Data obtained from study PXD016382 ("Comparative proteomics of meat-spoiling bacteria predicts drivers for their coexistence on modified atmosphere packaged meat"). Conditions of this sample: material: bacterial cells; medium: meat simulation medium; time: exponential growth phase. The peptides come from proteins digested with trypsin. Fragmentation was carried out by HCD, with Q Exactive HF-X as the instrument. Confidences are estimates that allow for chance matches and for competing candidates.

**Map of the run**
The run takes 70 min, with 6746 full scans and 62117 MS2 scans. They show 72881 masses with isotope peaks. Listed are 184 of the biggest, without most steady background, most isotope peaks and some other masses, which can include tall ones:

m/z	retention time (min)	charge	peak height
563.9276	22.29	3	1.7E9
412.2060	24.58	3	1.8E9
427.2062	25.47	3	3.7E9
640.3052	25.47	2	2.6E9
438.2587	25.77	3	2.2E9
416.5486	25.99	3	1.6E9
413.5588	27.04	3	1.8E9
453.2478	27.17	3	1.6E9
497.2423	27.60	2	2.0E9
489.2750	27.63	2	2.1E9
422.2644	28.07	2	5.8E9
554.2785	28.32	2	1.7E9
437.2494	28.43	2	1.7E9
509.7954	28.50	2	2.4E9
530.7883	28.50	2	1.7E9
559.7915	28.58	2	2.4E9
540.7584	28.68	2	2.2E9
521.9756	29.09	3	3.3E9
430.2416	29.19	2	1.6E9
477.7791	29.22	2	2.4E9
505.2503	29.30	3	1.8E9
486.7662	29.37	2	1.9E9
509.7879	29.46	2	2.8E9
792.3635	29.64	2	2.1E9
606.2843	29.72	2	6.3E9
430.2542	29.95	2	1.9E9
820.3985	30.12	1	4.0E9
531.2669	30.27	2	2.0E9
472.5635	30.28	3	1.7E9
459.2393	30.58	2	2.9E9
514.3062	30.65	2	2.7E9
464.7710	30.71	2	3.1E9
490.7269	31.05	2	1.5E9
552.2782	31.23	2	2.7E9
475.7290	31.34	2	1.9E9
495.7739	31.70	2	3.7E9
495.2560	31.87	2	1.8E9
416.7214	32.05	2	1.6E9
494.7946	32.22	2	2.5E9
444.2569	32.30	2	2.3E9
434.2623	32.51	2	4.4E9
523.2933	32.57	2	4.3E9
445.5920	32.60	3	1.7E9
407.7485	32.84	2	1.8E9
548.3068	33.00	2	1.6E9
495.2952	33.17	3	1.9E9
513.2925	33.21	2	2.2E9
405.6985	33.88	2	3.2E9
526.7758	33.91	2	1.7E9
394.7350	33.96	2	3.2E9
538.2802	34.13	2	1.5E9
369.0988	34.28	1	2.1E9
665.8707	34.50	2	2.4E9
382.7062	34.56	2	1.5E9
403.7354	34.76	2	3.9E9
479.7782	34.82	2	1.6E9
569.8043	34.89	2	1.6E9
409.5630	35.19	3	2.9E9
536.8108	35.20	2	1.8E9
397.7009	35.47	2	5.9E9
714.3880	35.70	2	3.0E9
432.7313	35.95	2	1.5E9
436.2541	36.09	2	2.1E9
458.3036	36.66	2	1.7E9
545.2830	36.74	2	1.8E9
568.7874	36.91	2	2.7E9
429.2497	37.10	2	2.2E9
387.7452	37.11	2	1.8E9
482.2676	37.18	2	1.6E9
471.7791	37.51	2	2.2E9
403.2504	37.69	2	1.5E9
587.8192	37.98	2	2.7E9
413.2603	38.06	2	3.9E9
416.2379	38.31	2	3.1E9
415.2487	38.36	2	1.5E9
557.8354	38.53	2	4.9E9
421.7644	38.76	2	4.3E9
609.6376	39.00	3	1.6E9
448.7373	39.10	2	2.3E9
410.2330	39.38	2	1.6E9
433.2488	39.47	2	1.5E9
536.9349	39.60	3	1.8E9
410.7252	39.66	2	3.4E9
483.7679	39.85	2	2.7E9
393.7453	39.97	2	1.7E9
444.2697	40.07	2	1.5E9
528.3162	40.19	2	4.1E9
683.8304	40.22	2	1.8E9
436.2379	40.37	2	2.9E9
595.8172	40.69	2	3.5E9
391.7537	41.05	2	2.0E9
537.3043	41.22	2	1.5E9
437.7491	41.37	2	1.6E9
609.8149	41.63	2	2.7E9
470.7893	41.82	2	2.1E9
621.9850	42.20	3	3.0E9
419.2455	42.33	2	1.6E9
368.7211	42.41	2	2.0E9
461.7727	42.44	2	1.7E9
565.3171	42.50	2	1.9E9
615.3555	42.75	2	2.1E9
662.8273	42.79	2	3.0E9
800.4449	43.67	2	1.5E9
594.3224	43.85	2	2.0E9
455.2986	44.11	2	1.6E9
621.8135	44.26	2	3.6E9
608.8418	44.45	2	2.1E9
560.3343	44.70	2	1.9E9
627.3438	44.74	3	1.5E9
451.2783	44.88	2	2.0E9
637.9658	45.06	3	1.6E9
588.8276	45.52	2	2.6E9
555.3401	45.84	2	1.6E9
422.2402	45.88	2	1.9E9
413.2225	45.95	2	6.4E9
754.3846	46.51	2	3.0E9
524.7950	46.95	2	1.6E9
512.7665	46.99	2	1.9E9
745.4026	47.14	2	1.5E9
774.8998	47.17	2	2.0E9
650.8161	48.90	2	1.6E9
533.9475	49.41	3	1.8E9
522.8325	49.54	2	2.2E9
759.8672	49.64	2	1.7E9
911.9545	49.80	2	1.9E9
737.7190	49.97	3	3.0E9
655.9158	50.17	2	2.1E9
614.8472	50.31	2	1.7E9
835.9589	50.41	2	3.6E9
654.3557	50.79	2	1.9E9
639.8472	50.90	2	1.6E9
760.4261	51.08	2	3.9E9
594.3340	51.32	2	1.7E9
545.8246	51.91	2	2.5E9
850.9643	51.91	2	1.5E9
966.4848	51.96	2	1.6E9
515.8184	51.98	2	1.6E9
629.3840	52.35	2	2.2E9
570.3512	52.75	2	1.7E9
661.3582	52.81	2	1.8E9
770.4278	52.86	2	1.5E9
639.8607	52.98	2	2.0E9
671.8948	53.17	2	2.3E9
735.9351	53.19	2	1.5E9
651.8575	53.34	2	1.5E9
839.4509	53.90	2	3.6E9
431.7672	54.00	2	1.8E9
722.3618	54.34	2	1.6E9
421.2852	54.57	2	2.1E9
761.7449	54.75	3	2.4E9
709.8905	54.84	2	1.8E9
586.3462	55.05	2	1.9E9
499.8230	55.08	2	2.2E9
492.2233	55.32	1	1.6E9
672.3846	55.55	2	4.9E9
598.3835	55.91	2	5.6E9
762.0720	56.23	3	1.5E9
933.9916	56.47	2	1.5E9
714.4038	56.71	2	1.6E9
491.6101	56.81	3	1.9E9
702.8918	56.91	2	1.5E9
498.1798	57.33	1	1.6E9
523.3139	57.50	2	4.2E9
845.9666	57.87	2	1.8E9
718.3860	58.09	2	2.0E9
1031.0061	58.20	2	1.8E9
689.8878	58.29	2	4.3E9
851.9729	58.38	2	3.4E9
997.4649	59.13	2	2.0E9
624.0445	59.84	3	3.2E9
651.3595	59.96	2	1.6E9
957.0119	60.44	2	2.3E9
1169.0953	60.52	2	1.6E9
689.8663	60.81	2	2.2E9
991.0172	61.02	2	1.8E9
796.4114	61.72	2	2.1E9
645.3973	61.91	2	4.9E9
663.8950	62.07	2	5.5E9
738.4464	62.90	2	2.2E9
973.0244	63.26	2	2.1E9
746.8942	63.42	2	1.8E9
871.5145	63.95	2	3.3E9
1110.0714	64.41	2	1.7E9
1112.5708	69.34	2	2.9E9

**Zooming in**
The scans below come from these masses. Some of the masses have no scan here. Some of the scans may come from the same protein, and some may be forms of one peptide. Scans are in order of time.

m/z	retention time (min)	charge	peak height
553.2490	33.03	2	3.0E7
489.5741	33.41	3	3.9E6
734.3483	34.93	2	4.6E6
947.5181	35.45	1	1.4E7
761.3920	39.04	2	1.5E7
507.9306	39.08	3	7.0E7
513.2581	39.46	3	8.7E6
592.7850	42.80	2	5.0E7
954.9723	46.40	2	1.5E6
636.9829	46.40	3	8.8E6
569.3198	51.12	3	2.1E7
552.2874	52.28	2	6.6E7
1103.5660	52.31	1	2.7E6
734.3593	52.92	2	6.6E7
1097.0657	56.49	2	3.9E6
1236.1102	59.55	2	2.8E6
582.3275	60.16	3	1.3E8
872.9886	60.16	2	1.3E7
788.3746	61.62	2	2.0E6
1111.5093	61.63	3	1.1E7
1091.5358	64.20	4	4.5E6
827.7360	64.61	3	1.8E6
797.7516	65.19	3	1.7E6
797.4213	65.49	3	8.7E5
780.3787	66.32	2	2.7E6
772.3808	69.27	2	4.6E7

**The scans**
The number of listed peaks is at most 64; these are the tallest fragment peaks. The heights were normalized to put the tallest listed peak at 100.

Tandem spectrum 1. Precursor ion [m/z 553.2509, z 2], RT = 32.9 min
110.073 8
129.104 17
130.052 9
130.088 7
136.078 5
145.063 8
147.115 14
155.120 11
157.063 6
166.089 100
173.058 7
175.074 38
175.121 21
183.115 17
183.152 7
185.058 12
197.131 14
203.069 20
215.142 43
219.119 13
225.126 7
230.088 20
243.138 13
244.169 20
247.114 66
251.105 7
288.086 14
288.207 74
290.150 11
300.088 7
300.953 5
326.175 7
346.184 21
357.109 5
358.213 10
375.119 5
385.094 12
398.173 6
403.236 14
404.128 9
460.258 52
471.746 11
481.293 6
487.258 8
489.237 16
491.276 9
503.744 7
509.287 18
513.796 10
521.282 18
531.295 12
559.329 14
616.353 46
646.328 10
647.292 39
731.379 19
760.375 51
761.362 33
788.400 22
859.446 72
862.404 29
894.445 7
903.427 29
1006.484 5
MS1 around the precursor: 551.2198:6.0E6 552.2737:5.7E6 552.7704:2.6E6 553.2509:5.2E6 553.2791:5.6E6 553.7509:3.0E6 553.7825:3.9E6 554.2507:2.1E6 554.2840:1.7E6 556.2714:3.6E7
Assignments:
y1 +R 175.12
y2 +L 288.21
y3 +D 403.24
y4 +G 460.26
y5 +V 559.33
y6 +G 616.35
y7 +D 731.38
y8 +G 788.40
y9 +N[Deamidated] 903.43
b2 +DS 203.07
b4 +N[Deamidated]G 375.12
b2-H2O 185.06
b3-H2O 300.09
b4-H2O 357.11
a2 175.07
internal-N[Deamidated]GD 288.09
Interpretation: DSN[Deamidated]GDGVGDLR, very high

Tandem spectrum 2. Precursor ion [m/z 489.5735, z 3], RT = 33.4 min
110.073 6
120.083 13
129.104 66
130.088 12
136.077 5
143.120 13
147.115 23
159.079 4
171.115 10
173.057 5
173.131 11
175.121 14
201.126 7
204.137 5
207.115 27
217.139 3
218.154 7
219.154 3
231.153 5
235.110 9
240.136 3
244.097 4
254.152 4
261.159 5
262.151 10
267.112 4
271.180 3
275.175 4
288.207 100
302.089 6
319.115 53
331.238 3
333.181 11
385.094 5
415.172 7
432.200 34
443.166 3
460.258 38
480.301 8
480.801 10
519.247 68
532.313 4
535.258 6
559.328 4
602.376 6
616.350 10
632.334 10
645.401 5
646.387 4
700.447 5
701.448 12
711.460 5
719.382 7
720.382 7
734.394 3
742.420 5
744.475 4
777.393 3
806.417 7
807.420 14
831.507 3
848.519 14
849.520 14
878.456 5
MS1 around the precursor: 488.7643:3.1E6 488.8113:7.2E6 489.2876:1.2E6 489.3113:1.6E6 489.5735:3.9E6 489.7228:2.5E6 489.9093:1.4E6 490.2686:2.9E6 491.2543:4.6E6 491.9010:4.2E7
Compared with scan 1, the neutral mass is about 361.21 Da heavier. Recurring here: scan 1's y1, y2, y4, y5 and y6.
Assignments:
y1 +R 175.12
y2 +L 288.21
y4 +GD 460.26
y5 +V 559.33
y6 +G 616.35
b2 +SF 235.11
y2-NH3 271.18
a2 207.12
imm F 120.08
Interpretation: SFKDSNGDGVGDLR, high

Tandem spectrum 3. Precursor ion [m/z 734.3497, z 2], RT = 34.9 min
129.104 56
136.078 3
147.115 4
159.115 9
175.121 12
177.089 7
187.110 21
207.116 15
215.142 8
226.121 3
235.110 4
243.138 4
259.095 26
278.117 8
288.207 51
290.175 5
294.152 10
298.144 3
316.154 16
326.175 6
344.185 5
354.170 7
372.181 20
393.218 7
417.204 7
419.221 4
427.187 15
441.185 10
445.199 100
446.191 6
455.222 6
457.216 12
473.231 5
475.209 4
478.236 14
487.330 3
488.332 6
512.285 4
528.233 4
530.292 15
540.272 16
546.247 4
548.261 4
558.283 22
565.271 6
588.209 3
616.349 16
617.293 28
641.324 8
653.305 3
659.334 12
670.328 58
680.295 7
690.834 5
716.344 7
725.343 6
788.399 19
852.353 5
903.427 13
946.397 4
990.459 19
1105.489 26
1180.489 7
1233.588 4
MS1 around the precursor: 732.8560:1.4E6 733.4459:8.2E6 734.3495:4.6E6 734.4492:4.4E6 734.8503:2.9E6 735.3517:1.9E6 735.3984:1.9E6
Relative to scan 2, this peptide measures about 0.99 Da heavier. Recurring here: scan 2's b2, y1, y2 and y6.
Assignments:
y1 +R 175.12
y2 +L 288.21
y6 616.35
y8 +GD 788.40
y9 +N[Deamidated] 903.43
y10 +S 990.46
y11 +D 1105.49
y12 +K 1233.59
y12++ 617.29
y13++ +F 690.83
b2 +SF 235.11
b4 +KD 478.24
b5 +S 565.27
b6 +N[Deamidated] 680.30
b8 +GD 852.35
b12 1180.49
a2 207.12
p-H2O++ 725.34
internal-KDSN[Deamidated] 446.19
Interpretation: SFKDSN[Deamidated]GDGVGDLR, very high

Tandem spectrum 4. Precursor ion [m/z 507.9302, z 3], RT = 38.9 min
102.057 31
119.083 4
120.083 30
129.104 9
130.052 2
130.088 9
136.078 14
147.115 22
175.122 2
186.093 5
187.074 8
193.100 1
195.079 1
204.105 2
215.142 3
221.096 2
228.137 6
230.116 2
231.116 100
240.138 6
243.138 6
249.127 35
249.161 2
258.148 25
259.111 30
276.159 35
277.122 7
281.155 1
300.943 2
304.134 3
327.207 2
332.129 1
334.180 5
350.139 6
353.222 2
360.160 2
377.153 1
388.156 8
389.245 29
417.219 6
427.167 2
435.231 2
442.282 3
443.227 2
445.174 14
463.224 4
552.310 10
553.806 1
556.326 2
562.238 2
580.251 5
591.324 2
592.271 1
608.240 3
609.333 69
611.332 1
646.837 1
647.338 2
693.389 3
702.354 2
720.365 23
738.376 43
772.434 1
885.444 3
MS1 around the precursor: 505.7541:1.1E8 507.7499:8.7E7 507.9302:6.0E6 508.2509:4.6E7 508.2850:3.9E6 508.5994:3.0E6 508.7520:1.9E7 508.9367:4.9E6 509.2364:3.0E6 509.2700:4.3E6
Assignments:
y1 +R 175.12
y4 +PAV 442.28
y5 +N 556.33
y6 +H 693.39
y9++ +LNW 553.81
y11++ +AD 646.84
b2 +TQ 230.12
y12-NH3++ 702.35
y11++ M+1 647.34
Interpretation: TQADLNWHNPAVR, high

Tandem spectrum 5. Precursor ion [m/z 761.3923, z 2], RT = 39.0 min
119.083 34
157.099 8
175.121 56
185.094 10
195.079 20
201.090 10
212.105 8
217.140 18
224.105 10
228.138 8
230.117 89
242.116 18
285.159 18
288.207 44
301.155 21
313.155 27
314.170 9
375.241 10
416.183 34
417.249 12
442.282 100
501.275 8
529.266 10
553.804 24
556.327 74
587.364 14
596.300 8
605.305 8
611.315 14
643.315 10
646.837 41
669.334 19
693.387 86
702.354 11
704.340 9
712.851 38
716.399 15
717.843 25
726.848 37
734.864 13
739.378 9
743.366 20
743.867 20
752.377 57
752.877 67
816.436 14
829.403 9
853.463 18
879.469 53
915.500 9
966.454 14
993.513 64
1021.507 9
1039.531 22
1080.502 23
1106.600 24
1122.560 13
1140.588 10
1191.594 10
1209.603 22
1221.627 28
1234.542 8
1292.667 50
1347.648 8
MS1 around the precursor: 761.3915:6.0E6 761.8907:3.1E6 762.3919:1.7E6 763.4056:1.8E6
The same neutral mass as scan 4, at another charge and at about the same time. Shared peaks include scan 4's b2, y1, y4, y5, y6, y9++ and y11++.
Assignments:
y1 +R 175.12
y4 +PAV 442.28
y5 +N 556.33
y6 +H 693.39
y7 +W 879.47
y8 +N 993.51
y9 +L 1106.60
y9++ 553.80
y10 +D 1221.63
y10++ 611.32
y11 +A 1292.67
y11++ 646.84
b2 +TQ 230.12
b3 +A 301.16
b4 +D 416.18
b5 +L 529.27
b6 +N 643.32
b8 +WH 966.45
b9 +N 1080.50
y12-NH3++ 702.35
b2-H2O 212.11
a5 501.28
p-NH3++ 752.88
internal-LN 228.14
Interpretation: TQADLNWHNPAVR, very high

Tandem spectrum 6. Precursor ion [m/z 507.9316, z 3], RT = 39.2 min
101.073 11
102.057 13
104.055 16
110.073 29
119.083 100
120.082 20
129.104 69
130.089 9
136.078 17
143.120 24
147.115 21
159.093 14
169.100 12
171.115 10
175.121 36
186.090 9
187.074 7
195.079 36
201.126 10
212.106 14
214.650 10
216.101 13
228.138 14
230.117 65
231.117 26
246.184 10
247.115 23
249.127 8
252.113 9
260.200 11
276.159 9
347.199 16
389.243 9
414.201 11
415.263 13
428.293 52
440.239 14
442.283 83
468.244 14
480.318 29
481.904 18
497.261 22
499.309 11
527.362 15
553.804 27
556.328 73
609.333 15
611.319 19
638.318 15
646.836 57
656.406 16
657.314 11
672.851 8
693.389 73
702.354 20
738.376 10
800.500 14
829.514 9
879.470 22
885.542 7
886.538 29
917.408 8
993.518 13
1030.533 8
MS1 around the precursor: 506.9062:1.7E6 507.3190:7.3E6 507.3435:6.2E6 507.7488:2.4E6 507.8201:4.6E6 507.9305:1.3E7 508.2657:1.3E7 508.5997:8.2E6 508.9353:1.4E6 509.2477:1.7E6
Same neutral mass as scan 5, at another charge and at about the same time. Recurring here: scan 5's y4, y5, y6, y7, y8, y9++, y10++ and y11++.
Assignments:
y1 +R 175.12
y4 +PAV 442.28
y5 +N 556.33
y6 +H 693.39
y6++ 347.20
y7 +W 879.47
y7++ 440.24
y8 +N 993.52
y8++ 497.26
y9++ +L 553.80
y10++ +D 611.32
y11++ +A 646.84
b2 +TQ 230.12
y11-NH3++ 638.32
y12-NH3++ 702.35
b2-H2O 212.11
internal-AV-CO 143.12
internal-PA 169.10
internal-AV 171.12
internal-AD 187.07
internal-LN 228.14
internal-HN 252.11
internal-ADLN 414.20
imm Q 101.07
imm H 110.07
imm W 159.09
Interpretation: TQADLNWHNPAVR, very high

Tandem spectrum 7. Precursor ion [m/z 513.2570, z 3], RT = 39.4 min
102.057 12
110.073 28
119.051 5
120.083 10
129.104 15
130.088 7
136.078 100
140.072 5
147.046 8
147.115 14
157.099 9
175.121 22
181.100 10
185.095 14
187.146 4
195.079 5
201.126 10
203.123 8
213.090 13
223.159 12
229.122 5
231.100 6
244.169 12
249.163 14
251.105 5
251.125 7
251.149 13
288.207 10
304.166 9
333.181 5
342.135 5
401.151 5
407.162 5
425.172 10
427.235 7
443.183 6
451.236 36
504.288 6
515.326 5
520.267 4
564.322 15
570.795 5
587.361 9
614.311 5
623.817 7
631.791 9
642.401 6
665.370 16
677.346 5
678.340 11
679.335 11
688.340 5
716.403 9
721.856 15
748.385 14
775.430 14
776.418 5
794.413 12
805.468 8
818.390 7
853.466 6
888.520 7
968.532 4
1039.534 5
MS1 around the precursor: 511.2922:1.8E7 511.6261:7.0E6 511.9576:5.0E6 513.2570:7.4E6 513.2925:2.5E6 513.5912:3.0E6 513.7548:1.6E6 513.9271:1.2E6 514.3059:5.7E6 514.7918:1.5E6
Assignments:
y1 +K 147.12
y2 +P 244.17
y5 +IRE 642.40
y6 +Y 805.47
y7 +Y 968.53
y9++ +DY 623.82
b3 +YQD 407.16
y1-H2O 129.10
y1-NH3 130.09
y10-NH3++ 679.34
imm E 102.06
imm Y 136.08
Interpretation: YQDYYYIREPK, very high
Probable co-eluting peptide: ETETIFER (2+, m/z 512.76): y1 175.12, b2 231.10, y2 304.17, y3 451.24, y4 564.32, y5 665.37, y6 794.41

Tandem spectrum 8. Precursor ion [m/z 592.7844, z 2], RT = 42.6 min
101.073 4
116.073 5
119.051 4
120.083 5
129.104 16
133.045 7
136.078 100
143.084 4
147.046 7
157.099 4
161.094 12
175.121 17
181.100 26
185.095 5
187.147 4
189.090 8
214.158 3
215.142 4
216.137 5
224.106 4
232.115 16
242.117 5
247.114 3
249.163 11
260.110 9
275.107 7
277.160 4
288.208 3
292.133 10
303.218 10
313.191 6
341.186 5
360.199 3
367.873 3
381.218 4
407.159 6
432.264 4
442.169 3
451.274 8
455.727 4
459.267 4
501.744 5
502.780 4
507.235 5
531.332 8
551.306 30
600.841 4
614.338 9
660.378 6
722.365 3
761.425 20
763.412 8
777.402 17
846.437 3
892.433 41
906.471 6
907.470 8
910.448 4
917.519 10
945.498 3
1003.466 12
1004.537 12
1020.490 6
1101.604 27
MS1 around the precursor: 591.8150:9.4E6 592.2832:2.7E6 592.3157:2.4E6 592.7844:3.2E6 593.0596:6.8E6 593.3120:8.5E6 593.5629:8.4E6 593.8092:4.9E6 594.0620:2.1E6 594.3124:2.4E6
Assignments:
y1 +R 175.12
y2 +I 288.21
y3 +Y 451.27
y4 +Y 614.34
y5 +Y 777.40
y6 +D 892.43
y7 +Q 1020.49
b2 +YQ 292.13
b3 +D 407.16
y7-NH3 1003.47
y7-H2O++ 501.74
b2-NH3 275.11
internal-DYY 442.17
imm Q 101.07
imm Y 136.08
Interpretation: YQDYYYIR as its M+1 isotope, high; else YQDYYYLR as its M+1 isotope, very low

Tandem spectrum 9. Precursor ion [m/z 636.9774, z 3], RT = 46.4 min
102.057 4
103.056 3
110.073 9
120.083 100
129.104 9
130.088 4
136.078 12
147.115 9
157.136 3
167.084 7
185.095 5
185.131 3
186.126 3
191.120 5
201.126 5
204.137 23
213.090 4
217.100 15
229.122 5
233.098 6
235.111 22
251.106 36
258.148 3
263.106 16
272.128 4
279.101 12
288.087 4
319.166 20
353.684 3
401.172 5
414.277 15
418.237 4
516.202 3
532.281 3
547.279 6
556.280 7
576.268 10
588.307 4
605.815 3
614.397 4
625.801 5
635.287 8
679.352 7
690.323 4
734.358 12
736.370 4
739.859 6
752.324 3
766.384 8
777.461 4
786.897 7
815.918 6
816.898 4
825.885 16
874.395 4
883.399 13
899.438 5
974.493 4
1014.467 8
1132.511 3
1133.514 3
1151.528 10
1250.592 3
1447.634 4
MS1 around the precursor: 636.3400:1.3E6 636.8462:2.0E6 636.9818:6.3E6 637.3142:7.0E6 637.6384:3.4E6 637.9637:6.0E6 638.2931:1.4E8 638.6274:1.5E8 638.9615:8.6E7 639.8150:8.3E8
Assignments:
y1 +K 147.12
y13++ 766.38
y14++ +V 815.92
b2 +DY 279.10
y1-NH3 130.09
y2-NH3 258.15
y6-NH3 734.36
b13-H2O++ 752.32
a2 251.11
imm H 110.07
imm Y 136.08
Interpretation: DYVDIETHNAYAELQK, low

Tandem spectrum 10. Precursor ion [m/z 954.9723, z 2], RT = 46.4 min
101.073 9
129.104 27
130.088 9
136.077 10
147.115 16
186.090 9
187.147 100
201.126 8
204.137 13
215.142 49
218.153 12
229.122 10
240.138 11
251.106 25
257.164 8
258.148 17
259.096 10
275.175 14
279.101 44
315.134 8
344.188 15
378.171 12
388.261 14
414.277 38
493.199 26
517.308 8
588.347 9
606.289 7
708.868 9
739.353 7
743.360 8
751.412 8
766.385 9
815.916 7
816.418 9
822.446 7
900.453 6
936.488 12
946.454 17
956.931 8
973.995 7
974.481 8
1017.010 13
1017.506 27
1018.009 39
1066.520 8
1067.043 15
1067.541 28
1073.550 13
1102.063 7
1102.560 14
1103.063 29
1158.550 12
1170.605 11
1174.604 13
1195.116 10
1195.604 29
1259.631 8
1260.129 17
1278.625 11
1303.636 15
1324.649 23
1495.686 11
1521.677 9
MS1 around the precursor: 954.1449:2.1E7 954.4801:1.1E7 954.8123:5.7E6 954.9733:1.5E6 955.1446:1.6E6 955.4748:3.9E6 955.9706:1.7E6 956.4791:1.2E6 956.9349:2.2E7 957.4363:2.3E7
Assignments:
y1 +K 147.12
y2 +Q 275.18
y3 +L 388.26
y4 +E 517.31
y5 +A 588.35
y6 +Y 751.41
y7 +A 822.45
y8 +N 936.49
y9 +H 1073.55
y10 +T 1174.60
y11 +E 1303.64
y12++ +I 708.87
y13++ +D 766.39
y14++ +V 815.92
b2 +DY 279.10
b3 +V 378.17
b4 +D 493.20
b5 +I 606.29
b13 1521.68
y1-H2O 129.10
y1-NH3 130.09
y2-H2O 257.16
y2-NH3 258.15
a2 251.11
p-NH3++ 946.45
internal-IET 344.19
imm Q 101.07
imm Y 136.08
y14++ M+1 816.42
Interpretation: DYVDIETHNAYAELQK, high

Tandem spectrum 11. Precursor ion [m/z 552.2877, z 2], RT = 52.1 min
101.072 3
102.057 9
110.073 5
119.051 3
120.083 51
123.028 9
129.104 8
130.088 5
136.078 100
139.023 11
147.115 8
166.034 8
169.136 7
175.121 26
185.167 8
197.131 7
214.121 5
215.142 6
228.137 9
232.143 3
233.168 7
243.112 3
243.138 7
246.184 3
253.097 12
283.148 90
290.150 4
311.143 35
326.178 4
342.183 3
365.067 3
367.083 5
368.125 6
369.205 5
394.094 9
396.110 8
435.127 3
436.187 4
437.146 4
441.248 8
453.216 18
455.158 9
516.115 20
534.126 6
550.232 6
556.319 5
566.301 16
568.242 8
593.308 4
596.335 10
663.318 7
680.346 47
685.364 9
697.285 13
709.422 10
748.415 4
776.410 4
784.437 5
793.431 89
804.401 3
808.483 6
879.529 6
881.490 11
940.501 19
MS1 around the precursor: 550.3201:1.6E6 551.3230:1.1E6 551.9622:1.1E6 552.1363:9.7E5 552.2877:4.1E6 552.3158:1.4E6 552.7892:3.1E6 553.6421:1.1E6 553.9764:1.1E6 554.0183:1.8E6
Assignments:
y1 +R 175.12
y2 +D 290.15
y3 +Y 453.22
y4 +L 566.30
y5 +N 680.35
y6 +L 793.43
y7 +F 940.50
b2 +YF 311.14
y3-NH3 436.19
y5-NH3 663.32
y6-NH3 776.41
a2 283.15
internal-LN 228.14
imm F 120.08
imm Y 136.08
Interpretation: YFLNLYDR, very high

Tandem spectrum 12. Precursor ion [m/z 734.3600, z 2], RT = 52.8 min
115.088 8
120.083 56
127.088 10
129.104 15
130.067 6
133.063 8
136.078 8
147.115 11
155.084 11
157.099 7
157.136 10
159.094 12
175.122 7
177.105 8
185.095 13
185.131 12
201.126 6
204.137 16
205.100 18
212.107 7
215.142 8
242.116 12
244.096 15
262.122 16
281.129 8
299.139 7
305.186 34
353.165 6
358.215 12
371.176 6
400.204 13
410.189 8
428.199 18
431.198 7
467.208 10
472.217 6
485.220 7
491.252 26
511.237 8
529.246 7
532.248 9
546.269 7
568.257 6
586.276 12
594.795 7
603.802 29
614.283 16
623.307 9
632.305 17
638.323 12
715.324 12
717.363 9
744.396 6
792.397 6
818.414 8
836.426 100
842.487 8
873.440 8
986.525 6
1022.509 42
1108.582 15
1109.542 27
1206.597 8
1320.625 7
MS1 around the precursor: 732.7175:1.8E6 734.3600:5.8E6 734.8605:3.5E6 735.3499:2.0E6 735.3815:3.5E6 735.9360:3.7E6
Assignments:
y1 +K 147.12
y2 +G 204.14
y3 +T 305.19
y5 +GE 491.25
y6 +F 638.32
y8 +TP 836.43
y9 +W 1022.51
y10 +S 1109.54
y11 +P 1206.60
y11++ 603.80
b2 +FG 205.10
b3 +G 262.12
y1-H2O 129.10
y7-H2O 717.36
y8-H2O 818.41
y10-H2O++ 546.27
y11-H2O++ 594.80
y12-H2O++ 623.31
b5-H2O 428.20
b6-H2O 614.28
b7-H2O 715.32
a2 177.11
internal-GP-CO 127.09
internal-GP 155.08
internal-PS-CO 157.10
internal-PS 185.10
internal-GGP 212.11
internal-GPS 242.12
internal-GGPS 299.14
internal-PSW-H2O 353.17
internal-PSW 371.18
internal-PFGE 431.20
internal-PFGET 532.25
imm F 120.08
imm W 159.09
Interpretation: FGGPSWTPFGETGK, very high

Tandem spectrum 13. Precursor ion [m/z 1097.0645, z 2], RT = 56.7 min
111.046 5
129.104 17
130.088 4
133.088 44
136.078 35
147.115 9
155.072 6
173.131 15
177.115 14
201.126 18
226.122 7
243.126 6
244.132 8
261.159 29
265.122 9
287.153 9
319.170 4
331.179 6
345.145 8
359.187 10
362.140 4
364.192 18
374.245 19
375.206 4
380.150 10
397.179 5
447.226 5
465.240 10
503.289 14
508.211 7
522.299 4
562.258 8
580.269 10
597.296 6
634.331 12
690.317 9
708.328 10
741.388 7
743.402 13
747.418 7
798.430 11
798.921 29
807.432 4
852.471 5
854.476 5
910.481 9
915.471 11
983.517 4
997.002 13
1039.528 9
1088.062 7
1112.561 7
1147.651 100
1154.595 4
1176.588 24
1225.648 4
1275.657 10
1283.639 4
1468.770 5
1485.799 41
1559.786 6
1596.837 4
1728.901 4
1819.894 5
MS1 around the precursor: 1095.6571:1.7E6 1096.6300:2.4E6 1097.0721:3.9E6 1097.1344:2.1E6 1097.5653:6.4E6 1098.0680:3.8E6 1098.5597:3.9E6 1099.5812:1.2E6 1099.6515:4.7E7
Assignments:
y1 +K 147.12
y2 +N 261.16
y3 +L 374.25
y4 +E 503.29
y5 +M 634.33
y6 +L 747.42
y7 +Y 910.48
y8 +E 1039.53
y9 +H 1176.59
y10 +V 1275.66
y12 +PI 1485.80
y12++ 743.40
y13++ +Q 807.43
y14 +D 1728.90
y15++ +T 915.47
y16++ +Y 997.00
b2 +SL 201.13
b3 +Y 364.19
b4 +T 465.24
b5 +D 580.27
b6 +Q 708.33
b10 1154.60
b11 +E 1283.64
b13 +YL 1559.79
b15 +ME 1819.89
y1-H2O 129.10
y1-NH3 130.09
y2-NH3 244.13
y12-NH3 1468.77
y13-NH3 1596.84
y13-H2O++ 798.43
y13-NH3++ 798.92
b4-H2O 447.23
b5-H2O 562.26
b6-H2O 690.32
a2 173.13
p-H2O++ 1088.06
internal-QP 226.12
internal-YT 265.12
internal-TDQ 345.15
internal-YTD-H2O 362.14
internal-YTD 380.15
internal-YTDQ 508.21
imm Y 136.08
Interpretation: SLYTDQPIVHEYLMELNK, very high

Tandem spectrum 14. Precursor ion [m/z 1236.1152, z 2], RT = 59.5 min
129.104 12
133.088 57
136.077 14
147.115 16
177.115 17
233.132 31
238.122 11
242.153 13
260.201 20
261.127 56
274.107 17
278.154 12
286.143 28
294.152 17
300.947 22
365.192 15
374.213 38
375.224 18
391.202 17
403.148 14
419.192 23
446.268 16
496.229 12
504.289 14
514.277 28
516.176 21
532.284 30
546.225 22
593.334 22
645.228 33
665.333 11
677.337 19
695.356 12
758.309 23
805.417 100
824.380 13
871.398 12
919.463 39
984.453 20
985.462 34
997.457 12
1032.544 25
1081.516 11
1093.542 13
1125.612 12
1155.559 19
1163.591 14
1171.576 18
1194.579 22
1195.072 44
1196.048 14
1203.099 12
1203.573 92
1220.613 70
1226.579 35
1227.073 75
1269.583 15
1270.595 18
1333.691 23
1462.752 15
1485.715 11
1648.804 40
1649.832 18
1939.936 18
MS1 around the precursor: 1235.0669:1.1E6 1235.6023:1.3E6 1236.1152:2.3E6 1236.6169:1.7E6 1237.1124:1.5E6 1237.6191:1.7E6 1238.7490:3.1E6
Assignments:
y1 +K 147.12
y2 +I 260.20
y3 +D 375.22
y4 +A 446.27
y5 +F 593.33
y7 +PD 805.42
y8 +N 919.46
y9 +L 1032.54
y10 +M 1163.59
y11 +G 1220.61
y12 +I 1333.69
y13 +E 1462.75
y15 +GE 1648.80
y17 +YQ 1939.94
b4 419.19
b5 +I 532.28
b6 +Y 695.36
y1-H2O 129.10
y11-NH3 1203.57
b3-H2O 238.12
b5-H2O 514.28
b6-H2O 677.34
a4 391.20
a5 504.29
internal-PY-CO 233.13
internal-PY 261.13
internal-PYI 374.21
internal-PDFAD 546.23
internal-PYIYQ 665.33
imm Y 136.08
Interpretation: GTPYIYQGEEIGMLNPDFADIK, very high

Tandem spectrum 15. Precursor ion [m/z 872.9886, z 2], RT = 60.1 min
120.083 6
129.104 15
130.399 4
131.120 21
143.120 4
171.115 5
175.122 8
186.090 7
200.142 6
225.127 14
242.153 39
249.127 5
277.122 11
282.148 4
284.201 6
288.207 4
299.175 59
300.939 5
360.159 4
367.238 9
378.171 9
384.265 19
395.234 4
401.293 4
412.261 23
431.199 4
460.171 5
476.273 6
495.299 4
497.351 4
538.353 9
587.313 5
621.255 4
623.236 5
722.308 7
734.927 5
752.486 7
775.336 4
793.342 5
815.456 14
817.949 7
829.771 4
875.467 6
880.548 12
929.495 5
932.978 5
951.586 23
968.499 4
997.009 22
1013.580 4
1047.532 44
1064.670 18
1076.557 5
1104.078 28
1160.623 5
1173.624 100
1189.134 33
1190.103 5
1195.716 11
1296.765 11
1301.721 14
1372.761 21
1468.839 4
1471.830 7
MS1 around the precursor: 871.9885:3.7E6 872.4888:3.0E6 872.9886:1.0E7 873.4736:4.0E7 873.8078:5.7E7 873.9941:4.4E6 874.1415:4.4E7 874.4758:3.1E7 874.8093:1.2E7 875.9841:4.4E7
Assignments:
y1 +R 175.12
y2 +L 288.21
y3 +L 401.29
y4 +H 538.35
y6 +TI 752.49
y7 +Q 880.55
y8 +A 951.59
y9 +L 1064.67
y10 +M 1195.72
y11 +T 1296.77
y13 +TA 1468.84
y13++ 734.93
b2 +FE 277.12
b3 +T 378.17
y3-NH3 384.27
b3-H2O 360.16
b4-H2O 431.20
a2 249.13
imm F 120.08
Interpretation: FETATMLAQTIHLLR, very high
Probable co-eluting peptide: IQGLITGADDYVAKPFNPLEVMAR (3+, m/z 873.47): b2 242.15, b3 299.18, b4 412.26, y4 476.27, y7 815.46, y8 929.50, y10 1173.62, y11 1301.72, y12 1372.76, y13 1471.83

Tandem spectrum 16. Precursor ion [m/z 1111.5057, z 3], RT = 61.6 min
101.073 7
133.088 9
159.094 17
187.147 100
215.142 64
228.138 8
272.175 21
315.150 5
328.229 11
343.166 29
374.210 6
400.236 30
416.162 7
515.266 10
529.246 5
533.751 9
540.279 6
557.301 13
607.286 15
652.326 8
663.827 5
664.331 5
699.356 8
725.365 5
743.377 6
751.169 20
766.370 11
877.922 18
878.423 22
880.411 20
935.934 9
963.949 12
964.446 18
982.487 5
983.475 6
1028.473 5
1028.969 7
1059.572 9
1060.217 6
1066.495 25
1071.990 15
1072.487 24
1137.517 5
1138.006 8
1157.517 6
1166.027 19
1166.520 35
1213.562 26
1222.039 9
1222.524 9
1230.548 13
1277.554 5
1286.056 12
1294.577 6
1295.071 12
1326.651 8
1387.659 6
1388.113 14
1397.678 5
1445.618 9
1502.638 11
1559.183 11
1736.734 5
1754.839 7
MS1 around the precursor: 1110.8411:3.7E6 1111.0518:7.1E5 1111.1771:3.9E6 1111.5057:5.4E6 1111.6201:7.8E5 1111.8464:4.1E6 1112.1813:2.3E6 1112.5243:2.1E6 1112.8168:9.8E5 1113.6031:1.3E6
Assignments:
y2 +PR 272.18
y3 +Q 400.24
y4 +D 515.27
y5 +H 652.33
y6 +N 766.37
y7 +N 880.41
y8 +W 1066.50
y8++ 533.75
y9 +F 1213.56
y9++ 607.29
y10 +L 1326.65
y10++ 663.83
y11 +A 1397.68
y11++ 699.36
y14 +GWN 1754.84
y14++ 877.92
y16++ +GD 963.95
y17++ +E 1028.47
y18++ +S 1071.99
y19++ +M 1137.52
y20++ +G 1166.03
b2 +NI 228.14
y20-NH3++ 1157.52
b8-H2O 983.48
b13-NH3 1445.62
internal-LND 343.17
internal-GDGW 416.16
imm Q 101.07
imm W 159.09
y10++ M+1 664.33
y14++ M+1 878.42
y16++ M+1 964.45
y17++ M+1 1028.97
y18++ M+1 1072.49
y20++ M+1 1166.52
Interpretation: NILNDW[Oxidation]QTGMSEGDGWNALFWNNHDQPR as its M+1 isotope, high

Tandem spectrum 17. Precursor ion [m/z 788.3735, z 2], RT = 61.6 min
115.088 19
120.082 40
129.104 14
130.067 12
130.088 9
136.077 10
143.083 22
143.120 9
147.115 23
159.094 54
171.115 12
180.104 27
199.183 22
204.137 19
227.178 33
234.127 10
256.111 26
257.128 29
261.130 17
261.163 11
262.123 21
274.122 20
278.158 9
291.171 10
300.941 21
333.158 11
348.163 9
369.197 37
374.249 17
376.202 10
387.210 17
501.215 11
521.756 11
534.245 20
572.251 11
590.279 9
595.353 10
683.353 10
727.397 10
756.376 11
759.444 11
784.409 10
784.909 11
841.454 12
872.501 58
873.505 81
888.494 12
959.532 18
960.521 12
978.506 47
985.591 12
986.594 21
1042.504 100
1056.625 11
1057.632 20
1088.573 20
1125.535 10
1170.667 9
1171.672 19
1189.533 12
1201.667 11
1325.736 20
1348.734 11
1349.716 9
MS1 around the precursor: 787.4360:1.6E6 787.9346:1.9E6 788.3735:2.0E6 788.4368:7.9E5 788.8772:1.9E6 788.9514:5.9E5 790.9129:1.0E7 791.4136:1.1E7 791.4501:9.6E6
Assignments:
y1 +K 147.12
y5 683.35
y8 +PFD 1042.50
y8++ 521.76
y9 +M[Oxidation] 1189.53
b2 +WS 274.12
b3 +L 387.21
b4 +M[Oxidation] 534.25
y1-H2O 129.10
y1-NH3 130.09
y8-CH4SO 978.51
b2-H2O 256.11
b3-H2O 369.20
p-CH4SO++ 756.38
internal-SLM[Oxidation] 348.16
imm F 120.08
imm W 159.09
Interpretation: WSLM[Oxidation]PFDFM[Oxidation]ELK, high
Probable co-eluting peptide: ILFLEAEDAVLVSR (2+, m/z 787.95): b2 227.18, b3 374.25, y7 759.44, y8 888.49, y9 959.53, y10 1088.57, y11 1201.67, y12 1348.73

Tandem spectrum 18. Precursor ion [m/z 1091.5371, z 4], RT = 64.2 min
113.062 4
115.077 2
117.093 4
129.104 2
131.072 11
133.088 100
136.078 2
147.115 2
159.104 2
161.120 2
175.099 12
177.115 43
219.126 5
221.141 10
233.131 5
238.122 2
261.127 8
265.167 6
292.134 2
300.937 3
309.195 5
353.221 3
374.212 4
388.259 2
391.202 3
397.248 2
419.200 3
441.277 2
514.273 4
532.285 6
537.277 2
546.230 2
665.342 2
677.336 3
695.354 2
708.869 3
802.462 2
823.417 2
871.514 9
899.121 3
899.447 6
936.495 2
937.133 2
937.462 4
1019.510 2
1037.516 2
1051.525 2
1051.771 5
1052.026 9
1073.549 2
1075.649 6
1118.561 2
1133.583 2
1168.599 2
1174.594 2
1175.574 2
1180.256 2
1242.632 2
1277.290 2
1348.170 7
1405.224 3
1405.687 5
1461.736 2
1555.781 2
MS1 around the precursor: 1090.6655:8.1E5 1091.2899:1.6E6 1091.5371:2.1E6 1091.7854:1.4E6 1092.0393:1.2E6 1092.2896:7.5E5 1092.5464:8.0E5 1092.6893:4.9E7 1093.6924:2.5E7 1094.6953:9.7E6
Assignments:
y1 +K 147.12
y3 +LQ 388.26
y8 936.50
y9 +H 1073.55
y9++ 537.28
y10 +T 1174.59
y12++ +IE 708.87
y20++ 1168.60
y23++ +PDF 1348.17
y23+++ 899.12
y24+++ +N 937.13
y25++ +L 1461.74
y27++ +GM 1555.78
y27+++ 1037.52
y31+++ 1180.26
y33+++ +YQ 1277.29
y36++++ +PYI 1051.53
b4 419.20
b5 +I 532.29
b6 +Y 695.35
b7 +Q 823.42
b37+++ 1405.69
y1-H2O 129.10
b3-H2O 238.12
b5-H2O 514.27
b6-H2O 677.34
a4 391.20
imm Y 136.08
y24+++ M+1 937.46
y36++++ M+1 1051.77
y36++++ M+2 1052.03
Interpretation: GTPYIYQGEEIGMLNPDFADIKDYVDIETHNAYAELQK as its M+2 isotope, moderate; else GTPYIYQGEEIGMLN[Deamidated]PDFADIKDYVDIETHNAYAELQK as its M+1 isotope, very low

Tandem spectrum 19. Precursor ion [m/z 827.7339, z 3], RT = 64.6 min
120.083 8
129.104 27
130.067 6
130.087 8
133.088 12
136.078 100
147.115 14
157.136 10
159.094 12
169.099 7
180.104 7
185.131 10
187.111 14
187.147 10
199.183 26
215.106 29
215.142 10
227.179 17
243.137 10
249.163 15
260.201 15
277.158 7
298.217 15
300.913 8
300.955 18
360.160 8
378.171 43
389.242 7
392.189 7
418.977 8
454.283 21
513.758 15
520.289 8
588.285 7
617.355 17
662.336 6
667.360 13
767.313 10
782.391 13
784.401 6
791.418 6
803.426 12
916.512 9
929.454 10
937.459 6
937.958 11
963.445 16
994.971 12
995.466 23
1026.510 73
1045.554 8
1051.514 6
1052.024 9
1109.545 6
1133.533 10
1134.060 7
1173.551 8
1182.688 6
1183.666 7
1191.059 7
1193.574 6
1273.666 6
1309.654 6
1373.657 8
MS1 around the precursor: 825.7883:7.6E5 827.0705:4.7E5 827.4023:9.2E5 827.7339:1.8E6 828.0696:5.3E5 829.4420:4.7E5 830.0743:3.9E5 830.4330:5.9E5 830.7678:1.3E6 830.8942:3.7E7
Assignments:
y1 +K 147.12
y2 +L 260.20
y3 +E 389.24
y4 +M 520.29
y5 +F 667.36
y6 +D 782.39
y7 +F 929.45
y8 +P 1026.51
y8++ 513.76
y9 +M[Oxidation] 1173.55
y11 +SL 1373.66
y15++ 937.46
y16++ +D 994.97
y17++ +L 1051.51
b2 +VD 215.11
b3 +Y 378.17
b10 1193.57
y1-H2O 129.10
y1-NH3 130.09
y9-CH4SO 1109.55
b3-H2O 360.16
b5-H2O 588.29
a2 187.11
internal-EL-CO 215.14
internal-EL 243.14
internal-YL-CO 249.16
internal-YL 277.16
internal-DYL 392.19
internal-PFDFME 767.31
imm F 120.08
imm Y 136.08
imm W 159.09
y15++ M+1 937.96
y16++ M+1 995.47
y17++ M+1 1052.02
Interpretation: VDYLDGEKWSLM[Oxidation]PFDFMELK as its M+2 isotope, very high

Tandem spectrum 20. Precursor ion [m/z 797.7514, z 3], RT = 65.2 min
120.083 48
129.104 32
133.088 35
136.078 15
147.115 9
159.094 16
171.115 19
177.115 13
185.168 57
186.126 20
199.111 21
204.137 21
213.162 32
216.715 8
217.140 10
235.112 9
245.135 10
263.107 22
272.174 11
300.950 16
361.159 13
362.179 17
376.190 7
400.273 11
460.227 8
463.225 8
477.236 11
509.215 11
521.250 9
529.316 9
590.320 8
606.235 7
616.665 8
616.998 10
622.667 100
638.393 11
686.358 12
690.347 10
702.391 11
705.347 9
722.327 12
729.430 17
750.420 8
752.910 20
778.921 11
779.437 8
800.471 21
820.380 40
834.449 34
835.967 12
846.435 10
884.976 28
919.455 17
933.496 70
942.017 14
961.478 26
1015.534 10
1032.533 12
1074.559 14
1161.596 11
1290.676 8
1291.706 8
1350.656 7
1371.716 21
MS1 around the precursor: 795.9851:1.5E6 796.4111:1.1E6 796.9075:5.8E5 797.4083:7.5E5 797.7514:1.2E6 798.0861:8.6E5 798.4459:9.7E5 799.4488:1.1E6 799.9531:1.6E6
Assignments:
y1 +K 147.12
y2 +G 204.14
y4 +GN[Deamidated] 376.19
y5 +T 477.24
y6 +L 590.32
y7 +D 705.35
y8 +D 820.38
y9 +V 919.46
y9++ 460.23
y10 +L 1032.53
y11 +E 1161.60
y13 +PL 1371.72
y13++ 686.36
y14++ +K 750.42
y15++ +G 778.92
y18++ +NVI 942.02
y19++ +M[Oxidation] 1015.53
b2 +FD 263.11
b3 +V 362.18
b4 +M[Oxidation] 509.22
b6 +NV 722.33
y1-H2O 129.10
y2-H2O 186.13
y18-NH3++ 933.50
b5-NH3 606.24
a2 235.11
internal-VM[Oxidation]N 361.16
imm F 120.08
Interpretation: FDVM[Oxidation]NVIGKPLELVDDLTGN[Deamidated]GK, very high

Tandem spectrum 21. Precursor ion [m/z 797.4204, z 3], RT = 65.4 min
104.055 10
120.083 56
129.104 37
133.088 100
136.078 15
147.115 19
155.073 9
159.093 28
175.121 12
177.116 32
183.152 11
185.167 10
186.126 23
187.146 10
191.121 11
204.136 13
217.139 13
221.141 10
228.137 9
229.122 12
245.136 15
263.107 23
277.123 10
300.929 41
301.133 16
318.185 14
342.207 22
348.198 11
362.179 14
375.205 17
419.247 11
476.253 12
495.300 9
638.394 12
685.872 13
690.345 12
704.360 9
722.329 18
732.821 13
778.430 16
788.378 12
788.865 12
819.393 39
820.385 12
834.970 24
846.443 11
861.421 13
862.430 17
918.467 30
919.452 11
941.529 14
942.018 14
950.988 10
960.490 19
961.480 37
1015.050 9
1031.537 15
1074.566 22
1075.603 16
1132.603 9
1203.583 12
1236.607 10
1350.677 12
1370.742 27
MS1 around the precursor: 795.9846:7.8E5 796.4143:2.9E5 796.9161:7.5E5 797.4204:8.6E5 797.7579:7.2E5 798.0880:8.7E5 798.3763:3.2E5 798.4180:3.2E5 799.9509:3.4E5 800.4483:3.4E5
Against scan 20, the neutral mass is about 0.99 Da lighter. Shared peaks include that scan's b2, b3, b6, y1 and y2. Shifted by that mass: scan 20's y4 to 375.21, y5 to 476.25, y7 to 704.36, y8 to 819.39, y9 to 918.47.
Assignments:
y1 +K 147.12
y2 +G 204.14
y3 +N 318.19
y4 +G 375.21
y5 +T 476.25
y7 +DL 704.36
y8 +D 819.39
y9 +V 918.47
y13 1370.74
y13++ 685.87
y15++ +GK 778.43
y16++ +I 834.97
y18++ +NV 941.53
y19++ +M[Oxidation] 1015.05
b2 +FD 263.11
b3 +V 362.18
b6 +M[Oxidation]NV 722.33
y1-H2O 129.10
y2-H2O 186.13
internal-ELV 342.21
imm M 104.06
imm F 120.08
Interpretation: FDVM[Oxidation]NVIGKPLELVDDLTGNGK, high

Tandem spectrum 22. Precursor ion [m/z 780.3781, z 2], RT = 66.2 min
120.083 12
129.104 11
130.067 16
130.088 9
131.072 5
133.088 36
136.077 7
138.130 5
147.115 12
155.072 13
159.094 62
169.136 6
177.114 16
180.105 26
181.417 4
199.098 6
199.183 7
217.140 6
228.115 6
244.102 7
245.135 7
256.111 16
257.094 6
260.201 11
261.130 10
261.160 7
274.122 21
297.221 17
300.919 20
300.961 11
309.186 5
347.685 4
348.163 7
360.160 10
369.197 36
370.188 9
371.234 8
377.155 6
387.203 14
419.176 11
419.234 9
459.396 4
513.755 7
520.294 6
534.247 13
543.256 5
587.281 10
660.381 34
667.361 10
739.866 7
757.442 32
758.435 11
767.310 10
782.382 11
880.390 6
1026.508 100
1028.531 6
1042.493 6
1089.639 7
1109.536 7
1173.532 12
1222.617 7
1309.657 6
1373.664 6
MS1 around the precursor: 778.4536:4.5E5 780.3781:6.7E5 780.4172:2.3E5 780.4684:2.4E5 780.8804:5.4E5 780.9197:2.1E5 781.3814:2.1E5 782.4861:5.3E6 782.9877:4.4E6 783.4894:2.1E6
Relative to scan 17, the neutral mass is about 15.99 Da lighter. Recurring here: that scan's b2, b3, b4 and y1. Moved by the same mass, divided by the ion's charge: that scan's y5 to 667.36, y8 to 1026.51, y8++ to 513.76, y9 to 1173.53.
Assignments:
y1 +K 147.12
y2 +L 260.20
y4 +ME 520.29
y5 +F 667.36
y6 +D 782.38
y8 +PF 1026.51
y8++ 513.76
y9 +M[Oxidation] 1173.53
y9++ 587.28
y11 +SL 1373.66
b2 +WS 274.12
b3 +L 387.20
b4 +M[Oxidation] 534.25
y1-H2O 129.10
y1-NH3 130.09
y3-H2O 371.23
y11-CH4SO 1309.66
b2-H2O 256.11
b3-H2O 369.20
internal-LM[Oxidation] 261.13
internal-SLM[Oxidation] 348.16
internal-PFD 360.16
imm F 120.08
imm W 159.09
Interpretation: WSLM[Oxidation]PFDFMELK, very high

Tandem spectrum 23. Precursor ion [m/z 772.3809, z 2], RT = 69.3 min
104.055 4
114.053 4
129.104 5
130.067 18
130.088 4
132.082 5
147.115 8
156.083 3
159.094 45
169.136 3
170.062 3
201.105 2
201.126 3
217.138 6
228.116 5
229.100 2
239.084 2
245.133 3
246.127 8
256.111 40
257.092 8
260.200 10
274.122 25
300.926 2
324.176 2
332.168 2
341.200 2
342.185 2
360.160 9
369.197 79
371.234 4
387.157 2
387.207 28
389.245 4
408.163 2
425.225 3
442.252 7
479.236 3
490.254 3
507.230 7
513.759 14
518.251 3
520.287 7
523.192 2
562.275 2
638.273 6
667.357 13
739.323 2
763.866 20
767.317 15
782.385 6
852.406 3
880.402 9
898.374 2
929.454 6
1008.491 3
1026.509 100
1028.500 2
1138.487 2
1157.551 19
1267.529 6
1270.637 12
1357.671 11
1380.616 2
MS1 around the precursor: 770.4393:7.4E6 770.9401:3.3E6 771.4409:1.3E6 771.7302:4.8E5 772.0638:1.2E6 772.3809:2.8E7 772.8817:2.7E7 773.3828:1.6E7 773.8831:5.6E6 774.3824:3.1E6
Against scan 22, this peptide measures about 15.99 Da lighter. The peaks in common include scan 22's b3, y1, y2, y4, y5, y6, y8 and y8++. Shifted by that mass: scan 22's b4 to 518.25, y9 to 1157.55, y11 to 1357.67.
Assignments:
y1 +K 147.12
y2 +L 260.20
y3 +E 389.25
y4 +M 520.29
y5 +F 667.36
y6 +D 782.39
y7 +F 929.45
y8 +P 1026.51
y8++ 513.76
y9 +M 1157.55
y10 +L 1270.64
y11 +S 1357.67
b2 +WS 274.12
b3 +L 387.21
b4 +M 518.25
y1-H2O 129.10
y1-NH3 130.09
y3-H2O 371.23
y8-H2O 1008.49
b2-H2O 256.11
b3-H2O 369.20
a2 246.13
a4 490.25
p-NH3++ 763.87
internal-SL 201.13
internal-LM-CO 217.14
internal-LM 245.13
internal-SLM 332.17
internal-PFD 360.16
internal-FME 408.16
internal-PFDF 507.23
internal-DFME 523.19
internal-PFDFM 638.27
internal-PFDFME 767.32
imm M 104.06
imm W 159.09
Interpretation: WSLMPFDFMELK, very high

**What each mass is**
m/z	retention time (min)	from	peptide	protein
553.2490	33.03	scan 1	DSN[Deamidated]GDGVGDLR	treC
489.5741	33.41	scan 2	SFKDSNGDGVGDLR	treC
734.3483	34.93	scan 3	SFKDSN[Deamidated]GDGVGDLR	treC
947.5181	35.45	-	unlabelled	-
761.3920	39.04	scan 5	TQADLNWHNPAVR	treC
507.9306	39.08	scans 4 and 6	TQADLNWHNPAVR	treC
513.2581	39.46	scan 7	YQDYYYIREPK	treC
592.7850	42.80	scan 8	YQDYYYIR as its M+1 isotope	treC
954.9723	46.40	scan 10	DYVDIETHNAYAELQK	treC
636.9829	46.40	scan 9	DYVDIETHNAYAELQK (uncertain)	treC, if the peptide is right
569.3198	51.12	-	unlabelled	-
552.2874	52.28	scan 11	YFLNLYDR	treC
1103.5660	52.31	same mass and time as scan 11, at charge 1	YFLNLYDR	treC
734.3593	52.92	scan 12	FGGPSWTPFGETGK	treC
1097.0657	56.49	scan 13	SLYTDQPIVHEYLMELNK	treC
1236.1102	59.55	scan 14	GTPYIYQGEEIGMLNPDFADIK	treC
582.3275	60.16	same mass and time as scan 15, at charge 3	FETATMLAQTIHLLR	treC
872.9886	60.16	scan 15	FETATMLAQTIHLLR	treC
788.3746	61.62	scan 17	WSLM[Oxidation]PFDFM[Oxidation]ELK	treC
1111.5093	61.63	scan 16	NILNDW[Oxidation]QTGMSEGDGWNALFWNNHDQPR as its M+1 isotope	a variant or close relative of treC
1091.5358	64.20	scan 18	GTPYIYQGEEIGMLNPDFADIKDYVDIETHNAYAELQK as its M+2 isotope (uncertain)	treC
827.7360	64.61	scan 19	VDYLDGEKWSLM[Oxidation]PFDFMELK as its M+2 isotope	treC
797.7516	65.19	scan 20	FDVM[Oxidation]NVIGKPLELVDDLTGN[Deamidated]GK	treC
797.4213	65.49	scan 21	FDVM[Oxidation]NVIGKPLELVDDLTGNGK	treC
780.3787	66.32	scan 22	WSLM[Oxidation]PFDFMELK	treC
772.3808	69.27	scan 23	WSLMPFDFMELK	treC

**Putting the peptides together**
- Scans 1, 2, 3, 4, 5, 6, 7, 8, 10, 11, 12, 13, 14, 15, 16, 17, 18, 19, 20, 21, 22 and 23: 16 peptides of Alpha,alpha-phosphotrehalase (treC, A0A7Z8D0K5) or of its close relatives. Scan 9 may belong here too.